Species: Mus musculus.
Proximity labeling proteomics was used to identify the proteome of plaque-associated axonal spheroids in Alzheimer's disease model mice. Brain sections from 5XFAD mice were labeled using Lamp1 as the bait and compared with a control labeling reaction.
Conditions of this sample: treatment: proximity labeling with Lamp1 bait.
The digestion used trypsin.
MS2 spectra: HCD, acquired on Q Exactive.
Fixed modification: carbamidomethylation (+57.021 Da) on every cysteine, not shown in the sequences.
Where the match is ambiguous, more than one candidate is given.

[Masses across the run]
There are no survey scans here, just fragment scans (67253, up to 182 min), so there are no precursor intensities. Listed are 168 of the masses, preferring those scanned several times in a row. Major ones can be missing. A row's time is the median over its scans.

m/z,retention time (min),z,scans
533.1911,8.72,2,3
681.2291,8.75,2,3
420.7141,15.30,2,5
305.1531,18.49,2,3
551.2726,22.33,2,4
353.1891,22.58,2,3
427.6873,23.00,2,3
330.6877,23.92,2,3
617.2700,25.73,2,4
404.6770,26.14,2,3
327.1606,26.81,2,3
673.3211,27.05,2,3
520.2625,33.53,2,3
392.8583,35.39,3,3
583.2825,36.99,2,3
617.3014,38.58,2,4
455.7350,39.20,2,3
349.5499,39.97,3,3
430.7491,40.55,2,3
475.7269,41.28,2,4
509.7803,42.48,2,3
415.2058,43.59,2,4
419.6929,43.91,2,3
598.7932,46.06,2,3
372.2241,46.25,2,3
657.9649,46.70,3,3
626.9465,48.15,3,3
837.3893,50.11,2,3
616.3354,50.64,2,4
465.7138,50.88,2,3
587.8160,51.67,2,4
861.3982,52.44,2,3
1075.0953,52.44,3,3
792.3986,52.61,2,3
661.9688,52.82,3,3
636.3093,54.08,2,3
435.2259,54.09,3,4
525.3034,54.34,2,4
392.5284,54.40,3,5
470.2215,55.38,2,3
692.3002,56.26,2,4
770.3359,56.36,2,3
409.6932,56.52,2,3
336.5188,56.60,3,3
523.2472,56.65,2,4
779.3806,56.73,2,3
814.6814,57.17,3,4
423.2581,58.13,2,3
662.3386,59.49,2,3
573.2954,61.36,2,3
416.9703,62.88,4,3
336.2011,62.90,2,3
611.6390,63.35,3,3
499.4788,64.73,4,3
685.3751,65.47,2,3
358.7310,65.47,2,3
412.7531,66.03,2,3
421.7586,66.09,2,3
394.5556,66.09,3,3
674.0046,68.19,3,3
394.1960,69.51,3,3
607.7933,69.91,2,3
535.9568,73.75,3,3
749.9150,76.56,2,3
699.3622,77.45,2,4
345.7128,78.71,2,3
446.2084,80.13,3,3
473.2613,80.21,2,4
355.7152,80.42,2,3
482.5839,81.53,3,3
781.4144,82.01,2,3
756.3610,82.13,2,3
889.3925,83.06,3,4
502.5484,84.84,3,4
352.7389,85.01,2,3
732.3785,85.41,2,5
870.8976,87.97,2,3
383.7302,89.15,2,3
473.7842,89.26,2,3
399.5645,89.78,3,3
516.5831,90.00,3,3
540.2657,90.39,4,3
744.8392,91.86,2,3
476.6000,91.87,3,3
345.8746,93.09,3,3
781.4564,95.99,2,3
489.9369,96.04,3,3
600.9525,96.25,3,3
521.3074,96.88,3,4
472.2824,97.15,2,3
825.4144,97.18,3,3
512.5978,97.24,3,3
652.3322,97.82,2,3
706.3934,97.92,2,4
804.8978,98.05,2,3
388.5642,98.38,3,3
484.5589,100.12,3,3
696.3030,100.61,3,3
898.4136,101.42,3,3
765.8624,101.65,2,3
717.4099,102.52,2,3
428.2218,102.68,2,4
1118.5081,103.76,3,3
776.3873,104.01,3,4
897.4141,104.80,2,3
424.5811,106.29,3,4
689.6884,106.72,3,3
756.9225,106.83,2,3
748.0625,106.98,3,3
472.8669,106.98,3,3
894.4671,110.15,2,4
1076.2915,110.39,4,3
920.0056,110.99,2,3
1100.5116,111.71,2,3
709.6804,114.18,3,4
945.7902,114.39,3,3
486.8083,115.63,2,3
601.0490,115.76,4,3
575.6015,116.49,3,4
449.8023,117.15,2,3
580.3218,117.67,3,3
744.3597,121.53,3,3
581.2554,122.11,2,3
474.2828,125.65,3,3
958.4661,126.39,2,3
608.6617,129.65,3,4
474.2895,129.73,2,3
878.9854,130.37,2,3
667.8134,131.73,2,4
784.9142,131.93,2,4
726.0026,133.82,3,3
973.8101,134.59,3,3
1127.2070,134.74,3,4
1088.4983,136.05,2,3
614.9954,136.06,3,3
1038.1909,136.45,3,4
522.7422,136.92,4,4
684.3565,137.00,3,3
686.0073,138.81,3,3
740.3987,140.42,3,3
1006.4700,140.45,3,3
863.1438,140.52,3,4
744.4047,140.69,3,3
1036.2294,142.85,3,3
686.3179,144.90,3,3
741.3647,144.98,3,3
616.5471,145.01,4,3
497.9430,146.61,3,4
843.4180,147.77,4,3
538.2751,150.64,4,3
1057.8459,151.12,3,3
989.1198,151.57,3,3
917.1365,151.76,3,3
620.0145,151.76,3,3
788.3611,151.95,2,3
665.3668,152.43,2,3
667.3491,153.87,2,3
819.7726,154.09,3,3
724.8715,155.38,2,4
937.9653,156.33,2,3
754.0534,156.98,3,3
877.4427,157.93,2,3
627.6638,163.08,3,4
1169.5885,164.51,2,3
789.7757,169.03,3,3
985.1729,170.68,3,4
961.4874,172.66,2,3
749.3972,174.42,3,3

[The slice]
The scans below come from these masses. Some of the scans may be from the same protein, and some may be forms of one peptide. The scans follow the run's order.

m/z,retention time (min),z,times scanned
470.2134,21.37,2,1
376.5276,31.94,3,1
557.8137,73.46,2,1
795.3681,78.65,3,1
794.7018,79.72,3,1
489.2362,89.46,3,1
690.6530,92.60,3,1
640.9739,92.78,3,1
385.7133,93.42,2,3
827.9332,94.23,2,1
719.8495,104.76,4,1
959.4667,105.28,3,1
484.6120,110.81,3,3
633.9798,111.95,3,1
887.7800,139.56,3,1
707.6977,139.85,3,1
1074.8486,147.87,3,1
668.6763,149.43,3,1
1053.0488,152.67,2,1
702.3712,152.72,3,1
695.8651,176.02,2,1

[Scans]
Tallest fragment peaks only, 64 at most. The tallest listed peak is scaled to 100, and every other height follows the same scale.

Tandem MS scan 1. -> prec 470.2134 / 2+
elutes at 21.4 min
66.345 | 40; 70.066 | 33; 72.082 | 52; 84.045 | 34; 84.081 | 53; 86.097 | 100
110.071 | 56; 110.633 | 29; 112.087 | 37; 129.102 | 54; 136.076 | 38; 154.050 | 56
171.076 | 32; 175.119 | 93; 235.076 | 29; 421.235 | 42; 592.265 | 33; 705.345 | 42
Peptide: SM[Oxidation]LESSNR (high, 90%)
Source protein: Isoform 2 of Dystrobrevin alpha (Dtna, Q9D2N4-2) (or a close relative)
Fragment ions:
- y1 +R, 175.119
- y5, 592.265
- y6 +L, 705.345
- b2 +SM[Oxidation], 235.076
- b2-CH4SO, 171.076
- immonium E-H2O, 84.045
- immonium L/I, 86.097
- immonium R-NH3, 112.087

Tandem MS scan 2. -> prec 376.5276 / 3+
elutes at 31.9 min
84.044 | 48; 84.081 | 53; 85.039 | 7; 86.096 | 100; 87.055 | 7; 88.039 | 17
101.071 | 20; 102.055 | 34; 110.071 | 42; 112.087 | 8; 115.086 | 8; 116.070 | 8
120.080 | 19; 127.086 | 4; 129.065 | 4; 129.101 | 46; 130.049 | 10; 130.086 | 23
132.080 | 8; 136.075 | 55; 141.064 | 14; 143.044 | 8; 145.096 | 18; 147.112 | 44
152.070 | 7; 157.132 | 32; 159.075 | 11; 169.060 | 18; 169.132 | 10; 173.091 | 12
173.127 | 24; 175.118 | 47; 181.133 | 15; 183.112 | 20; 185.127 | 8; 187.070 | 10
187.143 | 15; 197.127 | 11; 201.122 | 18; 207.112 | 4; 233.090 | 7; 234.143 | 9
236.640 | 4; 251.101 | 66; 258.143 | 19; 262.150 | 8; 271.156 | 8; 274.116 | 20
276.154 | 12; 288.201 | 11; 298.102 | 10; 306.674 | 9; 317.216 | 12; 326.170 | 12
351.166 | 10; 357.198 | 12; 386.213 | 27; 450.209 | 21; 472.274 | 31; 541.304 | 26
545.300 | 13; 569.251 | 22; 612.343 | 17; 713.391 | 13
Peptide: EGEVTASHGLK (very high, 99%)
Source protein: Protein furry homolog (Fry, E9Q8I9)
Fragment ions:
- y1 +K, 147.112
- y3 +GL, 317.216
- y5 +SH, 541.304
- y5++, 271.156
- y6 +A, 612.343
- y6++, 306.674
- y7 +T, 713.391
- y7++, 357.198
- b2 +EG, 187.070
- y1-H2O, 129.101
- y1-NH3, 130.086
- y5-H2O++, 262.150
- b2-H2O, 169.060
- b3-H2O, 298.102
- b6-H2O, 569.251
- a1, 102.055
- a2, 159.075
- immonium E-H2O, 84.044
- immonium K-NH3, 84.081
- immonium L/I, 86.096
- immonium H, 110.071

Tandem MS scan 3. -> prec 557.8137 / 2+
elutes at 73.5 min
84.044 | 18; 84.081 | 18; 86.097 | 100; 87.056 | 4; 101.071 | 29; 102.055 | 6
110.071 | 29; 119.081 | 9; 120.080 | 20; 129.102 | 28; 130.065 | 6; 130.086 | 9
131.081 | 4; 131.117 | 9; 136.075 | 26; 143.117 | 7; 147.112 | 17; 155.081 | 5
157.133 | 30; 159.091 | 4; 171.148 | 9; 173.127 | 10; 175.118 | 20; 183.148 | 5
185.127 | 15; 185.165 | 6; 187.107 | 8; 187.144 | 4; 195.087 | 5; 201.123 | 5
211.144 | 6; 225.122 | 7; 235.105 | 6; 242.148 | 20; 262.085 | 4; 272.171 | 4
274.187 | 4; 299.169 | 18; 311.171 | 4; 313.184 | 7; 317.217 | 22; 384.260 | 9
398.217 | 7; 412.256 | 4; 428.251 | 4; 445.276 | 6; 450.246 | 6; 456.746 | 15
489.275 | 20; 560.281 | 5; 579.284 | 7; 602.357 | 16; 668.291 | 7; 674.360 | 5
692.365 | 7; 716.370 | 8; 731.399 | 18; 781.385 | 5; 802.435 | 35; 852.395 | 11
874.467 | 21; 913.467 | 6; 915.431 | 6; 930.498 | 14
Peptide: ALQAELSQVR (very high, 99%)
Source protein: FYVE and coiled-coil domain-containing protein 1 (Fyco1, Q8VDC1)
Fragment ions:
- y1 +R, 175.118
- y2 +V, 274.187
- y4 +SQ, 489.275
- y5 +L, 602.357
- y6 +E, 731.399
- y7 +A, 802.435
- y8 +Q, 930.498
- b2 +AL, 185.127
- b3 +Q, 313.184
- y8-NH3, 913.467
- y8-H2O++, 456.746
- a2, 157.133
- LSQV internal, 428.251
- immonium E-H2O, 84.044
- immonium L/I, 86.097
- immonium Q, 101.071
- immonium E, 102.055

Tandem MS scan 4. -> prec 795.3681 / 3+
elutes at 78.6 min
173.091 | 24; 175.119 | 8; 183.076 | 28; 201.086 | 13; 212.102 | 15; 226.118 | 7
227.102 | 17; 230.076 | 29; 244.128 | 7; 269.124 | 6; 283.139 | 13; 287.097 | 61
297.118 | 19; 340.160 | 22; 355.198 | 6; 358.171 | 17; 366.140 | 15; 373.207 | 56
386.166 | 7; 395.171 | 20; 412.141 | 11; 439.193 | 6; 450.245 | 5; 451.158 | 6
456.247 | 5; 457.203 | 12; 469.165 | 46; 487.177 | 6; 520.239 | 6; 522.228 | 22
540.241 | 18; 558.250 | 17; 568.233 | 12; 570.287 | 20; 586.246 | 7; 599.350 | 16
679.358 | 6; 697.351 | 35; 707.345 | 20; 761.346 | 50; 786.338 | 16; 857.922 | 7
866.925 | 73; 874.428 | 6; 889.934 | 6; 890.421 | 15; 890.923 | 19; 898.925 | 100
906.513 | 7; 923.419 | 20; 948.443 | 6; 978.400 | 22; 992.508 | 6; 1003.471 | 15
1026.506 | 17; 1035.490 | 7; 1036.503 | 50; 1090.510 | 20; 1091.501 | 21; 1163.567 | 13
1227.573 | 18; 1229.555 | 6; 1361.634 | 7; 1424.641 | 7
Peptide: EAGGN[Deamidated]GVPGSSQLHSELPGSM[Oxidation]PEK as its M+2 isotope (high, 90%)
Source protein: Reticulon-3 (Rtn3, Q9ES97)
Fragment ions:
- y3 +PEK, 373.207
- y4 +M[Oxidation], 520.239
- y7 +PGS, 761.346
- y8 +L, 874.428
- y9 +E, 1003.471
- y10 +S, 1090.510
- y11 +H, 1227.573
- y17++, 898.925
- y22++, 1091.501
- b2 +EA, 201.086
- b6, 487.177
- b7 +V, 586.246
- y3-H2O, 355.198
- y4-CH4SO, 456.247
- y7-CH4SO, 697.351
- y10-CH4SO, 1026.506
- y11-CH4SO, 1163.567
- y17-CH4SO++, 866.925
- b2-H2O, 183.076
- b4-H2O, 297.118
- b5-H2O, 412.141
- b6-H2O, 469.165
- b7-H2O, 568.233
- b20-NH3++, 923.419
- a2, 173.091
- a7, 558.250
- PE internal, 227.102
- GGN[Deamidated] internal, 230.076
- GGN[Deamidated]G internal, 287.097
- PGSSQ internal, 457.203
- PGSSQL internal, 570.287

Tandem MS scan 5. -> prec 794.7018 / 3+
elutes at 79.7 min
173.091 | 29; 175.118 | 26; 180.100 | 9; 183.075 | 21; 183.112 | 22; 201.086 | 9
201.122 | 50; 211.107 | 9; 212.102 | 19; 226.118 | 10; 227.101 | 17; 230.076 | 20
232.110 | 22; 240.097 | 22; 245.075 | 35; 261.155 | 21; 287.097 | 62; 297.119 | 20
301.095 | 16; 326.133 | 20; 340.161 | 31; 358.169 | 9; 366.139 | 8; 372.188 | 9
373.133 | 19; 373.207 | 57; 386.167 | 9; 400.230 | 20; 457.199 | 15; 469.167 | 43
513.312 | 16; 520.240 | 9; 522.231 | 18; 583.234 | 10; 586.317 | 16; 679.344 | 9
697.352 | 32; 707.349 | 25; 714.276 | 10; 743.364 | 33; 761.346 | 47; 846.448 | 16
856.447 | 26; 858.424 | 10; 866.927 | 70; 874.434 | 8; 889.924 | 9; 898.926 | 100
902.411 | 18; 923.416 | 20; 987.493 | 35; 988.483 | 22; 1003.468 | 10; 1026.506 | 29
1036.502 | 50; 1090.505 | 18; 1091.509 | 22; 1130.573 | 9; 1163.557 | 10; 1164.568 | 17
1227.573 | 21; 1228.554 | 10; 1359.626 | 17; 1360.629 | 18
Peptide: EAGGN[Deamidated]GVPGSSQLHSELPGSM[Oxidation]PEK (high, 85%)
Source protein: Reticulon-3 (Rtn3, Q9ES97)
Fragment ions:
- y3 +PEK, 373.207
- y4 +M[Oxidation], 520.240
- y7 +PGS, 761.346
- y8 +L, 874.434
- y9 +E, 1003.468
- y10 +S, 1090.505
- y11 +H, 1227.573
- y17++, 898.926
- y22++, 1091.509
- b2 +EA, 201.086
- y7-CH4SO, 697.352
- y10-CH4SO, 1026.506
- y17-CH4SO++, 866.927
- y17-H2O++, 889.924
- b2-H2O, 183.075
- b3-H2O, 240.097
- b4-H2O, 297.119
- b6-H2O, 469.167
- b20-NH3++, 923.416
- a2, 173.091
- GGN[Deamidated] internal, 230.076
- GGN[Deamidated]G internal, 287.097

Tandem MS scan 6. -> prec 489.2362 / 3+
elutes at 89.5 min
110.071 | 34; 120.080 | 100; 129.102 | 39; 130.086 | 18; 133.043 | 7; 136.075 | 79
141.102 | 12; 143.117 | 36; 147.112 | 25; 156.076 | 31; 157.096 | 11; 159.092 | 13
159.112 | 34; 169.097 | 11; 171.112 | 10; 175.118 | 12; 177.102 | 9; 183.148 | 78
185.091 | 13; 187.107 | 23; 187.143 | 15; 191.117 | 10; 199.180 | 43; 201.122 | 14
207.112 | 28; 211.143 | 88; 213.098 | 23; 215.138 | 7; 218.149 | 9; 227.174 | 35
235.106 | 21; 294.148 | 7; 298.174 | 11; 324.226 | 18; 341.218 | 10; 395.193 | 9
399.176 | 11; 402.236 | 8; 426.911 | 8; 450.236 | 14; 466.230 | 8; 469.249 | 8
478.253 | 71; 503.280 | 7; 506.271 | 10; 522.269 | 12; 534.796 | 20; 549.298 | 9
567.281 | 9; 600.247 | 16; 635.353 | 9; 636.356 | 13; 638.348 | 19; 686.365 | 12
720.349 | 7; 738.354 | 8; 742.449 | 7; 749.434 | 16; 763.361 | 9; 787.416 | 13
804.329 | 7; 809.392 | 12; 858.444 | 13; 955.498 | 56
Peptide: YKQEIGFSNWGH (high, 90%)
Source protein: Mid1-interacting protein 1 (Mid1ip1, Q9CQ20)
Fragment ions:
- y1 +H, 156.076
- y2 +G, 213.098
- y3 +W, 399.176
- y5 +SN, 600.247
- immonium H, 110.071
- immonium F, 120.080
- immonium Y, 136.075
- immonium W, 159.092
Probable co-eluting peptide: VSPLLPATHVTMAK (3+), giving y1 147.112, b2 187.107, y2 218.149, y4 450.236, y6 686.365, y8 858.444, y9 955.498

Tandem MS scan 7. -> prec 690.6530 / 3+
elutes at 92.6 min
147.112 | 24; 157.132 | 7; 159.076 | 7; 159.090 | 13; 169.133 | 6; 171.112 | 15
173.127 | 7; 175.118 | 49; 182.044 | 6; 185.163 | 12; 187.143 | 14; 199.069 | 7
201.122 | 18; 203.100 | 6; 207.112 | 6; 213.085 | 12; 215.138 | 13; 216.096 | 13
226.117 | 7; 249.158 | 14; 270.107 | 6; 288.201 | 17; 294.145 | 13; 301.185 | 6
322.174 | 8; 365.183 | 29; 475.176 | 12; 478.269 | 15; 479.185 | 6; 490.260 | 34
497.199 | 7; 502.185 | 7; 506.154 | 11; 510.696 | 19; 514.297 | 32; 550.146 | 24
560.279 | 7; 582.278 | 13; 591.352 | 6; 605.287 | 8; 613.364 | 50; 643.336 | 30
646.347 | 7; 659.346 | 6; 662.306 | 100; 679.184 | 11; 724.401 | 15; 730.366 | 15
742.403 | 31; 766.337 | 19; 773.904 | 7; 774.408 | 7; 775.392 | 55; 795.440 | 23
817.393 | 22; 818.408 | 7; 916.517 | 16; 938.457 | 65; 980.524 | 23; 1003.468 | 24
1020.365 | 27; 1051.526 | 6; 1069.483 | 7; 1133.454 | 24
Peptide: ETEHISSPWGESSPEELR (high, 90%)
Source protein: GATOR2 complex protein WDR59 (Wdr59, Q8C0M0)
Fragment ions:
- y1 +R, 175.118
- y2 +L, 288.201
- y5 +PEE, 643.336
- y5++, 322.174
- y6 +S, 730.366
- y7 +S, 817.393
- y9 +GE, 1003.468
- b4, 497.199
- b2-H2O, 213.085
- b4-H2O, 479.185
- b7-H2O, 766.337
- a2, 203.100
- immonium W, 159.090

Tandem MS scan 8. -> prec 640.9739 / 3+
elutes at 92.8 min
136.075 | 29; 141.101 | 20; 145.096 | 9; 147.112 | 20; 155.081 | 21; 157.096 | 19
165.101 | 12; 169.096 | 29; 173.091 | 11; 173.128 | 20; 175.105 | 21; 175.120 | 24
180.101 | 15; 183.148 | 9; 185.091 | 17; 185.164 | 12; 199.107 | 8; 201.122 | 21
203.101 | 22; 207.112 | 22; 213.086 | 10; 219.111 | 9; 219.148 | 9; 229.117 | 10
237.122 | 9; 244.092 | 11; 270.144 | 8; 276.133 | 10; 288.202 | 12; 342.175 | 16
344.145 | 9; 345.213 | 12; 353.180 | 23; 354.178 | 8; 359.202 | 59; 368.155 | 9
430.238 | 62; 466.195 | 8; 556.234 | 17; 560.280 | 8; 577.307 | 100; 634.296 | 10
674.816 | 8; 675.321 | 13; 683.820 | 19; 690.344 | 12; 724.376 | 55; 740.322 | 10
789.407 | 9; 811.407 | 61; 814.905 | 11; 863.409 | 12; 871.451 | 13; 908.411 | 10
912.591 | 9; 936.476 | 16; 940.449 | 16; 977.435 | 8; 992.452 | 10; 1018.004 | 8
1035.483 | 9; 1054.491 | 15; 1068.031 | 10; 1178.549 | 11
Peptide: TTPAPSPGSANESFFAPSR (very high, 99%)
Source protein: Mid1-interacting protein 1 (Mid1ip1, Q9CQ20)
Fragment ions:
- y1 +R, 175.120
- y3 +PS, 359.202
- y4 +A, 430.238
- y5 +F, 577.307
- y6 +F, 724.376
- y7 +S, 811.407
- y8 +E, 940.449
- y9 +N, 1054.491
- y13++, 683.820
- b2 +TT, 203.101
- y3-NH3, 342.175
- y4-NH3++, 207.112
- y5-NH3, 560.280
- y6-NH3++, 354.178
- y13-H2O++, 674.816
- b2-H2O, 185.091
- b4-H2O, 353.180
- a2, 175.105
- PA-CO internal, 141.101
- PG internal, 155.081
- PA internal, 169.096
- TP internal, 199.107
- FA internal, 219.111
- NE internal, 244.092
- TPA internal, 270.144
- PGSANE internal, 556.234
- y13-H2O++ M+1, 675.321

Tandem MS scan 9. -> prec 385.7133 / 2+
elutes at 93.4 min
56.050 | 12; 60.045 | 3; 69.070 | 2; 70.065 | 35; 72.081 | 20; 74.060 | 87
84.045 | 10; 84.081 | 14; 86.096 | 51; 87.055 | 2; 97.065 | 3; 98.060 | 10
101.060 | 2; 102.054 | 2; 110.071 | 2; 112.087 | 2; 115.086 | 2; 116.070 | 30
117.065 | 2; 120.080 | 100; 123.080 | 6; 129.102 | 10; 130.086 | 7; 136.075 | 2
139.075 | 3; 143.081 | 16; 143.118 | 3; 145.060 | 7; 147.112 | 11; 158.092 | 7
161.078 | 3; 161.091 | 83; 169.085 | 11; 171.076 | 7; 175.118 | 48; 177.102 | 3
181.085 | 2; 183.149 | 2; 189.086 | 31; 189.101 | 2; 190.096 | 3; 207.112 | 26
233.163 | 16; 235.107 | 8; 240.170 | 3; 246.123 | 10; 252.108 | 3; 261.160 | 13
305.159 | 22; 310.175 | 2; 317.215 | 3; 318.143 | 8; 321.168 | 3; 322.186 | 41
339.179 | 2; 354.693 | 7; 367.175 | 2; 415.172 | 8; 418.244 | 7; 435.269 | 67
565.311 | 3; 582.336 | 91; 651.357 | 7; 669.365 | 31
Peptide: none found

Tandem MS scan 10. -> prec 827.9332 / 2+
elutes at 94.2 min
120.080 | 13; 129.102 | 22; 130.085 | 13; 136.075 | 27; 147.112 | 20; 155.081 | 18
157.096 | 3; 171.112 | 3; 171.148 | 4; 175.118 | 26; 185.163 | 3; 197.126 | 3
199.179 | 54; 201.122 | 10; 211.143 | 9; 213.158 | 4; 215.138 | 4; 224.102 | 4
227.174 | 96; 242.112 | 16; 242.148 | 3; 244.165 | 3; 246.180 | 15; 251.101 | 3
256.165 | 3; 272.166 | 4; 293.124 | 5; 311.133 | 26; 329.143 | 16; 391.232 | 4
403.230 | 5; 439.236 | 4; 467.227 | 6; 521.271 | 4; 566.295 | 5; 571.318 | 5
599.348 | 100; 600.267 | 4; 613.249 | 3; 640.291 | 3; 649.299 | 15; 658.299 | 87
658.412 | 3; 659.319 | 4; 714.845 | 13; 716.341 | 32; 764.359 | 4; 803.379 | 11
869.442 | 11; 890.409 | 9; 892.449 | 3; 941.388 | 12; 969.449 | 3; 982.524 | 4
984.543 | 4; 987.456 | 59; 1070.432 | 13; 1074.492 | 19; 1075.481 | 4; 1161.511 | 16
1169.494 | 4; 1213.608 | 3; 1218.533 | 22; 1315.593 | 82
Peptide: LLLPGSSPSSPEDEVK (very high, 99%)
Source protein: Protein furry homolog (Fry, E9Q8I9)
Fragment ions:
- y1 +K, 147.112
- y2 +V, 246.180
- y6, 716.341
- y7 +S, 803.379
- y8 +S, 890.409
- y9 +P, 987.456
- y10 +S, 1074.492
- y11 +S, 1161.511
- y12 +G, 1218.533
- y13 +P, 1315.593
- y13++, 658.299
- y14++ +L, 714.845
- b2 +LL, 227.174
- y1-H2O, 129.102
- y1-NH3, 130.085
- y9-H2O, 969.449
- y13-H2O++, 649.299
- a2, 199.179
- PG internal, 155.081
- LP internal, 211.143
- PGS-H2O internal, 224.102
- PGS internal, 242.112
- PGSS internal, 329.143

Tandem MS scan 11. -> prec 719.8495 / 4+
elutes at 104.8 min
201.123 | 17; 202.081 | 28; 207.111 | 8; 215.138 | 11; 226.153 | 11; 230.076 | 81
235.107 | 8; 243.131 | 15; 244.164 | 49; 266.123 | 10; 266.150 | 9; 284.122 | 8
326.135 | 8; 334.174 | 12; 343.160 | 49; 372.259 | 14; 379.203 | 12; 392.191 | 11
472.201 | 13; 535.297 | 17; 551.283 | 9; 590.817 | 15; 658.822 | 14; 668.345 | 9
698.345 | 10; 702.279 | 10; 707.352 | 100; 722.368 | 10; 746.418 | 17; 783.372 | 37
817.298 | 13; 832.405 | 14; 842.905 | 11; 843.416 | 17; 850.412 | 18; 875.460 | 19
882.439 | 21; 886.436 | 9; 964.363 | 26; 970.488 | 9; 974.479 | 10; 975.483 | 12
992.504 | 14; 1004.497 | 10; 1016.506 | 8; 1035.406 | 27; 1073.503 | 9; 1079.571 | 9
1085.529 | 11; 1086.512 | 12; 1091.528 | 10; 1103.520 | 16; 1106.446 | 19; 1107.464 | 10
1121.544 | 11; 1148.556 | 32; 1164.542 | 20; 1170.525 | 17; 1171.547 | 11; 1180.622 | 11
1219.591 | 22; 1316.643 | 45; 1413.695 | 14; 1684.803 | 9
Peptide: NDIEWGVLHQPSSPPAGSEESTWKPK (very high, 99%)
Source protein: Mid1-interacting protein 1 (Mid1ip1, Q9CQ20)
Fragment ions:
- y2 +PK, 244.164
- y3 +K, 372.259
- y6 +STW, 746.418
- y7 +E, 875.460
- y8 +E, 1004.497
- y9 +S, 1091.528
- y10 +G, 1148.556
- y11 +A, 1219.591
- y12 +P, 1316.643
- y12++, 658.822
- y13 +P, 1413.695
- y13++, 707.352
- y16 +PSS, 1684.803
- y16++, 842.905
- b2 +ND, 230.076
- b3 +I, 343.160
- b4 +E, 472.201
- y2-H2O, 226.153
- y13-H2O++, 698.345
- b3-NH3, 326.135
- a2, 202.081
- IE-CO internal, 215.138
- IE internal, 243.131
- HQ internal, 266.123
- PPA internal, 266.150

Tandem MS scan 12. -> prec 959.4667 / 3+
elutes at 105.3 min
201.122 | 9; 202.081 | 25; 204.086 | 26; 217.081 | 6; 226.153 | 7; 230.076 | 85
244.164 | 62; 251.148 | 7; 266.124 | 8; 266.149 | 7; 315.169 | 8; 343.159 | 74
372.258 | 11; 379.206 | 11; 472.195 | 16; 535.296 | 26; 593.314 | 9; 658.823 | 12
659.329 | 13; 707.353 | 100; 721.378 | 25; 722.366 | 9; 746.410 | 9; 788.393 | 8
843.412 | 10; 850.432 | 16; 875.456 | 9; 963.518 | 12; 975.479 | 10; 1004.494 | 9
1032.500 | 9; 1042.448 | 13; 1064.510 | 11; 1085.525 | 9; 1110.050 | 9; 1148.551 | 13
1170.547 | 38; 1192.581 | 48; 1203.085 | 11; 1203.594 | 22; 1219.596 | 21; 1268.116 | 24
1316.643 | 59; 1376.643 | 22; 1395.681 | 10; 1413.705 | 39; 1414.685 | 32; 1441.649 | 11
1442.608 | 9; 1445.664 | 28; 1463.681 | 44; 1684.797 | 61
The same neutral mass as scan 11, at another charge. The peaks in common include scan 11's y8, y10, y11, y12, y12++, y13, y13++ and y16.
Peptide: NDIEWGVLHQPSSPPAGSEESTWKPK (very high, 99%)
Source protein: Mid1-interacting protein 1 (Mid1ip1, Q9CQ20)
Fragment ions:
- y2 +PK, 244.164
- y3 +K, 372.258
- y6 +STW, 746.410
- y7 +E, 875.456
- y8 +E, 1004.494
- y10 +GS, 1148.551
- y11 +A, 1219.596
- y12 +P, 1316.643
- y12++, 658.823
- y13 +P, 1413.705
- y13++, 707.353
- y16 +PSS, 1684.797
- y18++ +HQ, 975.479
- y21++ +GVL, 1110.050
- y22++ +W, 1203.085
- b2 +ND, 230.076
- b3 +I, 343.159
- b4 +E, 472.195
- b9, 1064.510
- b10 +Q, 1192.581
- b12 +PS, 1376.643
- b13 +S, 1463.681
- y2-H2O, 226.153
- y13-H2O, 1395.681
- b13-H2O, 1445.664
- a2, 202.081
- a3, 315.169
- SE internal, 217.081
- LH internal, 251.148
- HQ internal, 266.124
- PPA internal, 266.149
- LHQ internal, 379.206
- y12++ M+1, 659.329
- y22++ M+1, 1203.594

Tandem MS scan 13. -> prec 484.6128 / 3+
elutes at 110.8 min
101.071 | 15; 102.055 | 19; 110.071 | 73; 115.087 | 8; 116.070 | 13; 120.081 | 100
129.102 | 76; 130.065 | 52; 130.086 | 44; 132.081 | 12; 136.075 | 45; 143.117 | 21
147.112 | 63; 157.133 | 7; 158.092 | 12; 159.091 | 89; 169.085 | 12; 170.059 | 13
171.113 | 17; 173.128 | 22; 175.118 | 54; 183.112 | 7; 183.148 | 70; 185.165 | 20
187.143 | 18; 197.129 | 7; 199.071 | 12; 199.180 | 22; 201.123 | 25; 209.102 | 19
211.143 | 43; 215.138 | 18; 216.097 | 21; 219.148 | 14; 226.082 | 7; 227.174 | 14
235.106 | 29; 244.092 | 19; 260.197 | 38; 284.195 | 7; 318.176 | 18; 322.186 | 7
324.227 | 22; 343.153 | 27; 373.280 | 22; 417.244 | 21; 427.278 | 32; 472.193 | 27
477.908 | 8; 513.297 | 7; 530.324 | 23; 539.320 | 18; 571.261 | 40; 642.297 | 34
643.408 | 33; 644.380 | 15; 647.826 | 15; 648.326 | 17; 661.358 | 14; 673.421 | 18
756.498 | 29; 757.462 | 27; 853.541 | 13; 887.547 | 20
Peptide: NELAHTLSNVILK (very high, 99%)
Source protein: A-kinase anchor protein SPHKAP (Sphkap, Q6NSW3)
Fragment ions:
- y1 +K, 147.112
- y2 +L, 260.197
- y3 +I, 373.280
- y3++, 187.143
- y6 +SNV, 673.421
- y8 +TL, 887.547
- b2 +NE, 244.092
- y1-H2O, 129.102
- y1-NH3, 130.086
- y10-H2O++, 539.320
- b2-H2O, 226.082
- a2, 216.097
- LAH internal, 322.186
- immonium E, 102.055
- immonium H, 110.071

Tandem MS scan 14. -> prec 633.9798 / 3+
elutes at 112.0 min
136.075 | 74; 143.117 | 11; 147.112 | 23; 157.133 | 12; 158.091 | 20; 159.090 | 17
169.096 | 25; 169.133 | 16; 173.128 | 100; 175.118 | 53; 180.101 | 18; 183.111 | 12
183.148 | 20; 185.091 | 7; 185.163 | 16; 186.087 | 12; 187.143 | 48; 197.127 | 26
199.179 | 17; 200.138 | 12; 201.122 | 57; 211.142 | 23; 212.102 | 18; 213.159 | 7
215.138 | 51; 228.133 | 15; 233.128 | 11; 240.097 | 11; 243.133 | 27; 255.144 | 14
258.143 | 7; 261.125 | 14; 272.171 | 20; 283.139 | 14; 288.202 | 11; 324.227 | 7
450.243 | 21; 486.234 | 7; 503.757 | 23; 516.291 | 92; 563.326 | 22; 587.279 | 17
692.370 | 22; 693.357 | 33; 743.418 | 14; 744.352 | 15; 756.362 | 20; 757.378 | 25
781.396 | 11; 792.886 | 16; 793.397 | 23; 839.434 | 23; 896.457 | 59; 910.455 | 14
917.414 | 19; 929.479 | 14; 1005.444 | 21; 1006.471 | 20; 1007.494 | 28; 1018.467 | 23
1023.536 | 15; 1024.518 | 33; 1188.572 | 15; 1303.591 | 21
Peptide: VTTAYGSYQDANIPFPR (high, 90%)
Source protein: GATOR2 complex protein WDR59 (Wdr59, Q8C0M0)
Fragment ions:
- y1 +R, 175.118
- y2 +P, 272.171
- y4 +PF, 516.291
- y6 +NI, 743.418
- y8 +DA, 929.479
- b2 +VT, 201.122
- y1-NH3, 158.091
- y2-NH3, 255.144
- b2-H2O, 183.111
- a2, 173.128
- immonium Y, 136.075

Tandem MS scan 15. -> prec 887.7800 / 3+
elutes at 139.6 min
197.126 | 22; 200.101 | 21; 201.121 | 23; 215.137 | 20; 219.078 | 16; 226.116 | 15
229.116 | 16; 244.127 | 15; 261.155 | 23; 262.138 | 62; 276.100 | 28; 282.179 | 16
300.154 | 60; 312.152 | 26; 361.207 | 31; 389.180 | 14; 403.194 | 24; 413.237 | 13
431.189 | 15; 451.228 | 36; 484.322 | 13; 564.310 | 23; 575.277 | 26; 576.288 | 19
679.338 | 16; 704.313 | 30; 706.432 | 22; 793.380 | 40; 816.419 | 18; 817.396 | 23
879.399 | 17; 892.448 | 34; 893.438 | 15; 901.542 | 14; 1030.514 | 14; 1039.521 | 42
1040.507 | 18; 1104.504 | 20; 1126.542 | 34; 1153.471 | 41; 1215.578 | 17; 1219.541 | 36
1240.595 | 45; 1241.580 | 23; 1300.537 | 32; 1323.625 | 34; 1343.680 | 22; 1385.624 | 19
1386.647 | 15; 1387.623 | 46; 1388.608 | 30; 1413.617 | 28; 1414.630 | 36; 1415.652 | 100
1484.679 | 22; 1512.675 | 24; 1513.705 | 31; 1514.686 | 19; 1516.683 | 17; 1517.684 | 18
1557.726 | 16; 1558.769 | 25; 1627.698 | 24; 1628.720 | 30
Peptide: AVEIYASVAQLTPVDSEALENEANK (high, 90%)
Source protein: Laminin subunit gamma-1 (Lamc1, P02468)
Fragment ions:
- y2 +NK, 261.155
- y5 +NEA, 575.277
- y6 +E, 704.313
- y7 +L, 817.396
- y10 +SEA, 1104.504
- y11 +D, 1219.541
- y13 +PV, 1415.652
- y14 +T, 1516.683
- b3 +AVE, 300.154
- b4 +I, 413.237
- b5 +Y, 576.288
- y2-NH3, 244.127
- PVD internal, 312.152
- y14 M+1, 1517.684

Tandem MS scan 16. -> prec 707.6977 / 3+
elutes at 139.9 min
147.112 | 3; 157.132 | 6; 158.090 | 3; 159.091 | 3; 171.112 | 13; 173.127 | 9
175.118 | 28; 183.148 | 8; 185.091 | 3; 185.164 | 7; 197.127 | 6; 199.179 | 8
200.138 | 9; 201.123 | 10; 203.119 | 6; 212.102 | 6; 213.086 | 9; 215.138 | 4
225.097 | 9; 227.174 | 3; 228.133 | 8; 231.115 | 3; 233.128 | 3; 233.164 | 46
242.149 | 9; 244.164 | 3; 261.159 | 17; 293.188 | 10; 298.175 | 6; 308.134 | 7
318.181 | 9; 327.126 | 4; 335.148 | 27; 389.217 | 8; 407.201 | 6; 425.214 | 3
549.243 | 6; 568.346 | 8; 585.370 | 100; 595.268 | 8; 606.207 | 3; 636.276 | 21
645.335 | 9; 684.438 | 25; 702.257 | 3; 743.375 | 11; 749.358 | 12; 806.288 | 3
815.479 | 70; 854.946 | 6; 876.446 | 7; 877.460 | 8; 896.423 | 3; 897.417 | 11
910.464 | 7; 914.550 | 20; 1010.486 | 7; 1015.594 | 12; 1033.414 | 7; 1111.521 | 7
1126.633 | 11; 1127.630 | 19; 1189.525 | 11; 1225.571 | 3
Peptide: FIGAVNNM[Oxidation]DQTVMVPSLLR (very high, 99%)
Source protein: Mid1-interacting protein 1 (Mid1ip1, Q9CQ20)
Fragment ions:
- y1 +R, 175.118
- y5, 585.370
- y5++, 293.188
- y6 +V, 684.438
- y7 +M, 815.479
- y8 +V, 914.550
- y9 +T, 1015.594
- b2 +FI, 261.159
- b3 +G, 318.181
- b4 +A, 389.217
- y1-NH3, 158.090
- y5-NH3, 568.346
- y10-NH3, 1126.633
- b11-H2O, 1189.525
- a2, 233.164
- IG internal, 171.112
- TV-CO internal, 173.127
- PS internal, 185.091
- VP internal, 197.127
- LL-CO internal, 199.179
- TV internal, 201.123
- VM-CO internal, 203.119
- LL internal, 227.174
- GAV internal, 228.133
- VM internal, 231.115
- IGA internal, 242.149
- PSL internal, 298.175

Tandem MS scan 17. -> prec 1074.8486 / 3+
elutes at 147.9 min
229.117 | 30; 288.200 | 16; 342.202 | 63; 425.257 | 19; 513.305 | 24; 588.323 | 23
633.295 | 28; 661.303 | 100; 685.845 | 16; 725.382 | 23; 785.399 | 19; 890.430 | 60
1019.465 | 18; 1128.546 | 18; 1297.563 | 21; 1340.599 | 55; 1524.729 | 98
Peptide: DILVGLSHLESADAGEEDLEQQFHYHLR as its M+1 isotope (moderate, 75%); else DILVGLSHLESADAGEEDLEQ[Deamidated]QFHYHLR (very low, 10%); else DILVGLSHLESADAGEEDLEQQ[Deamidated]FHYHLR (very low, 5%)
Either deamidation, or the instrument picked a heavier isotope.
Source protein: Mid1-interacting protein 1 (Mid1ip1, Q9CQ20)
Fragment ions (first sequence):
- y2 +LR, 288.200
- y3 +H, 425.257
- y4 +Y, 588.323
- y5 +H, 725.382
- y10++, 685.845
- b2 +DI, 229.117
- b3 +L, 342.202
- y22-NH3++, 1297.563

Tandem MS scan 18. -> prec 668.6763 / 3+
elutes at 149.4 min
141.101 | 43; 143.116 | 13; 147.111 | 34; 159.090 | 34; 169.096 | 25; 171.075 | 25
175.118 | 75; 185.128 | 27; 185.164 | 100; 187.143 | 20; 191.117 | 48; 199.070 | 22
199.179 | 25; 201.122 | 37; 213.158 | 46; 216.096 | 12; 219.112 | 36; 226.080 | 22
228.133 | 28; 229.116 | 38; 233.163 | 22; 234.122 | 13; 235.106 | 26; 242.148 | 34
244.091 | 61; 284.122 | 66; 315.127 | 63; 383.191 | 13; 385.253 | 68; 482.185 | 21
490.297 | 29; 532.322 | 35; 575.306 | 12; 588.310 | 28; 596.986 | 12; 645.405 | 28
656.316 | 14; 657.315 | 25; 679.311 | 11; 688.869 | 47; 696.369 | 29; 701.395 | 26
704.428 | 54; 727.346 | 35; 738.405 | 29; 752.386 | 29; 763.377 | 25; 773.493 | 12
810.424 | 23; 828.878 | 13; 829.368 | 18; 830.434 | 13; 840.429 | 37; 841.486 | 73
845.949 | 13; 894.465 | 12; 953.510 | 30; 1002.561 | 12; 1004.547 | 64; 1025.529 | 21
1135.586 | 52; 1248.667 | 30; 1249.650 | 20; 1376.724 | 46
Peptide: ESPADLLEM[Oxidation]NDKLFPLR (very high, 99%)
Source protein: Reticulon-3 (Rtn3, Q9ES97)
Fragment ions:
- y1 +R, 175.118
- y3 +PL, 385.253
- y4 +F, 532.322
- y5 +L, 645.405
- y6 +K, 773.493
- y8 +ND, 1002.561
- y9++ +M[Oxidation], 575.306
- y11++ +LE, 696.369
- y13++ +DL, 810.424
- y14++ +A, 845.949
- y15++ +P, 894.465
- b2-H2O, 199.070
- b5-H2O, 482.185
Probable co-eluting peptide: VLNEAVGALMYHTITLTR (3+), giving b2 213.158, y4 490.297, y6 704.428, y7 841.486, y8 1004.547, y9 1135.586, y10 1248.667, y12 1376.724

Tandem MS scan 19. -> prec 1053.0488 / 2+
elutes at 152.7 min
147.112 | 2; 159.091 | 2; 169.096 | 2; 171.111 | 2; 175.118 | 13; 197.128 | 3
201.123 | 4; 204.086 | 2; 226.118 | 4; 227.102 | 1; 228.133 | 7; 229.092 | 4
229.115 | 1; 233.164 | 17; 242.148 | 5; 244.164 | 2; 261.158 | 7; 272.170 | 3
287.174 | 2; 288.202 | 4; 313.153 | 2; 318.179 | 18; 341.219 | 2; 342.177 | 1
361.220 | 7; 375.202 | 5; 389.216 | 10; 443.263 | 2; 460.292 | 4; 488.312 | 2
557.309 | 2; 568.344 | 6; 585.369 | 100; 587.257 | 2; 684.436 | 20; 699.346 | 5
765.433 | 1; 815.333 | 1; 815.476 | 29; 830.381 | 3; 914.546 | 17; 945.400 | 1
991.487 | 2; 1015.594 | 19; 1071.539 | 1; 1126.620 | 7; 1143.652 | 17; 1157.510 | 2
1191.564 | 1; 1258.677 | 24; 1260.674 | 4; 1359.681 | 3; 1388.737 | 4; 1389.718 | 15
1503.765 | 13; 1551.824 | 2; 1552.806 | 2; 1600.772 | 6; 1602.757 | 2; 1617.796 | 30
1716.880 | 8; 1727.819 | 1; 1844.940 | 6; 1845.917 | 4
Against scan 16, this peptide measures about 15.99 Da lighter. The peaks in common include that scan's b3, b4, y1, y5, y6, y7, y8 and y9.
Peptide: FIGAVNNMDQTVMVPSLLR (very high, 99%)
Source protein: Mid1-interacting protein 1 (Mid1ip1, Q9CQ20)
Fragment ions:
- y1 +R, 175.118
- y2 +L, 288.202
- y4 +SL, 488.312
- y5 +P, 585.369
- y6 +V, 684.436
- y7 +M, 815.476
- y8 +V, 914.546
- y9 +T, 1015.594
- y10 +Q, 1143.652
- y11 +D, 1258.677
- y12 +M, 1389.718
- y13 +N, 1503.765
- y15 +VN, 1716.880
- y17 +GA, 1844.940
- b2 +FI, 261.158
- b3 +G, 318.179
- b4 +A, 389.216
- y5-NH3, 568.344
- y10-NH3, 1126.620
- b7-NH3, 699.346
- b8-NH3, 830.381
- b9-NH3, 945.400
- a2, 233.164
- a4, 361.220
- IG internal, 171.111
- VP internal, 197.128
- TV internal, 201.123
- GAV internal, 228.133
- NN internal, 229.092
- IGA internal, 242.148
- IGAV internal, 341.219
- GAVN internal, 342.177

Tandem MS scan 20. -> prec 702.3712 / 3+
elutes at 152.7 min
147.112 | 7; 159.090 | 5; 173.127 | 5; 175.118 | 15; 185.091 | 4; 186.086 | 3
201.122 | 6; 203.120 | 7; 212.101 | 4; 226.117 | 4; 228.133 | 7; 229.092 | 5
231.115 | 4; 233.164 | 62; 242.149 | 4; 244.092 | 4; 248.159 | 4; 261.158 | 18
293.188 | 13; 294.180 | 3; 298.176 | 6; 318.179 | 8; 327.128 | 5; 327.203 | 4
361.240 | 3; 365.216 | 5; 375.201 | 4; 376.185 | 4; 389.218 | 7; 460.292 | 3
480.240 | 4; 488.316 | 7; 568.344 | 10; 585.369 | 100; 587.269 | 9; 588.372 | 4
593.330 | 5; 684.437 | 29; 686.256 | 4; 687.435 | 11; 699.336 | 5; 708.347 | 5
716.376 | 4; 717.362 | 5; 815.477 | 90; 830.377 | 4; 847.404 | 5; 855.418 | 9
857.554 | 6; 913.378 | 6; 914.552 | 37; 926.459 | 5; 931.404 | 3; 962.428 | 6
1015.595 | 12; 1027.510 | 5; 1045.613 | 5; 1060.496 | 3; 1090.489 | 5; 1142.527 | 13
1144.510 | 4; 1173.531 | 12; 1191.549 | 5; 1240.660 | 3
The same neutral mass as scan 19, in a different charge state and at about the same time. Recurring here: that scan's b4, y1, y4, y5, y6, y7, y8 and y9.
Peptide: FIGAVNNMDQTVMVPSLLR (high, 90%)
Source protein: Mid1-interacting protein 1 (Mid1ip1, Q9CQ20)
Fragment ions:
- y1 +R, 175.118
- y4 +SLL, 488.316
- y5 +P, 585.369
- y5++, 293.188
- y6 +V, 684.437
- y7 +M, 815.477
- y8 +V, 914.552
- y9 +T, 1015.595
- b2 +FI, 261.158
- b3 +G, 318.179
- b4 +A, 389.218
- b7 +VNN, 716.376
- b8 +M, 847.404
- b9 +D, 962.428
- b10 +Q, 1090.489
- b11 +T, 1191.549
- y5-NH3, 568.344
- y11-H2O, 1240.660
- b7-NH3, 699.336
- b8-NH3, 830.377
- b11-H2O, 1173.531
- a2, 233.164
- TV-CO internal, 173.127
- PS internal, 185.091
- TV internal, 201.122
- VM-CO internal, 203.120
- GAV internal, 228.133
- NN internal, 229.092
- VM internal, 231.115
- IGA internal, 242.149
- DQ internal, 244.092
- PSL internal, 298.176

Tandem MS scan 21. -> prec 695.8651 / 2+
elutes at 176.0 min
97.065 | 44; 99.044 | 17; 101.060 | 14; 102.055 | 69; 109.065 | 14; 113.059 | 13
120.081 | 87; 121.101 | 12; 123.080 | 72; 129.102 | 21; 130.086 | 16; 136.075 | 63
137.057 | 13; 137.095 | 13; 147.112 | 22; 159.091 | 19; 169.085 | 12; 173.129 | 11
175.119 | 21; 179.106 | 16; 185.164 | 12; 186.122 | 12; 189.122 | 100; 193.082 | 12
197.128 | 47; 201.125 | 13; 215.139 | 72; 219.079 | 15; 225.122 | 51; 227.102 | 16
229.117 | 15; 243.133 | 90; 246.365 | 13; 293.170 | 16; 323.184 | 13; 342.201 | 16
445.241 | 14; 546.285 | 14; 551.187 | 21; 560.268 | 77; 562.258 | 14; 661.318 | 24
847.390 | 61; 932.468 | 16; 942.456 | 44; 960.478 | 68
Peptide: TPSLFDWLLELG (high, 90%)
Source protein: A-kinase anchor protein SPHKAP (Sphkap, Q6NSW3)
Fragment ions:
- y2 +LG, 189.122
- b5, 546.285
- b6 +D, 661.318
- b7 +W, 847.390
- b8 +L, 960.478
- b8-H2O, 942.456
- PSLF internal, 445.241
- PSLFD internal, 560.268
- immonium E, 102.055
- immonium F, 120.081
- immonium W, 159.091

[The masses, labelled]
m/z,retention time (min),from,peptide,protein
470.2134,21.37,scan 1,SM[Oxidation]LESSNR,Dtna (or a close relative)
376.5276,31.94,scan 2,EGEVTASHGLK,Fry
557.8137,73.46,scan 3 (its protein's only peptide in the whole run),ALQAELSQVR,Fyco1 (rests on one peptide)
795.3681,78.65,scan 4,EAGGN[Deamidated]GVPGSSQLHSELPGSM[Oxidation]PEK as its M+2 isotope,Rtn3
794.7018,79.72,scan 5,EAGGN[Deamidated]GVPGSSQLHSELPGSM[Oxidation]PEK,Rtn3
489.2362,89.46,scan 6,YKQEIGFSNWGH,Mid1ip1
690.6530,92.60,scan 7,ETEHISSPWGESSPEELR,Wdr59
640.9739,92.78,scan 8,TTPAPSPGSANESFFAPSR,Mid1ip1
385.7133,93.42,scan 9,no label,-
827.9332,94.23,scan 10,LLLPGSSPSSPEDEVK,Fry
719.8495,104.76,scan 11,NDIEWGVLHQPSSPPAGSEESTWKPK,Mid1ip1
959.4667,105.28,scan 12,NDIEWGVLHQPSSPPAGSEESTWKPK,Mid1ip1
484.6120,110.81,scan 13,NELAHTLSNVILK,Sphkap
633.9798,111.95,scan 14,VTTAYGSYQDANIPFPR,Wdr59
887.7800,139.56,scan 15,AVEIYASVAQLTPVDSEALENEANK,Lamc1
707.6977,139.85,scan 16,FIGAVNNM[Oxidation]DQTVMVPSLLR,Mid1ip1
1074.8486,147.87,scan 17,DILVGLSHLESADAGEEDLEQQFHYHLR as its M+1 isotope (uncertain),Mid1ip1
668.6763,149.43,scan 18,ESPADLLEM[Oxidation]NDKLFPLR,Rtn3
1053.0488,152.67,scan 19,FIGAVNNMDQTVMVPSLLR,Mid1ip1
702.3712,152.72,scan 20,FIGAVNNMDQTVMVPSLLR,Mid1ip1
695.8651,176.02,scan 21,TPSLFDWLLELG,Sphkap

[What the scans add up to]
- Scans 2 and 10: 2 peptides of Protein furry homolog (Fry, E9Q8I9). These scans cover residues 1374-1389 and 1392-1402 of its 3020 residues.
- Scans 4, 5 and 18: 2 peptides of Reticulon-3 (Rtn3, Q9ES97). These scans cover residues 269-285 and 410-433 of its 964 residues.
- Scans 6, 8, 11, 12, 16, 17, 19 and 20: 5 peptides of Mid1-interacting protein 1 (Mid1ip1, Q9CQ20). These scans cover residues 21-39, 66-84, 98-151 and 171-182 of its 182 residues.
- Scans 7 and 14: 2 peptides of GATOR2 complex protein WDR59 (Wdr59, Q8C0M0). These scans cover residues 522-538 and 828-845 of its 992 residues.
- Scans 13 and 21: 2 peptides of A-kinase anchor protein SPHKAP (Sphkap, Q6NSW3). These scans cover residues 665-677 and 1676-1687 of its 1687 residues.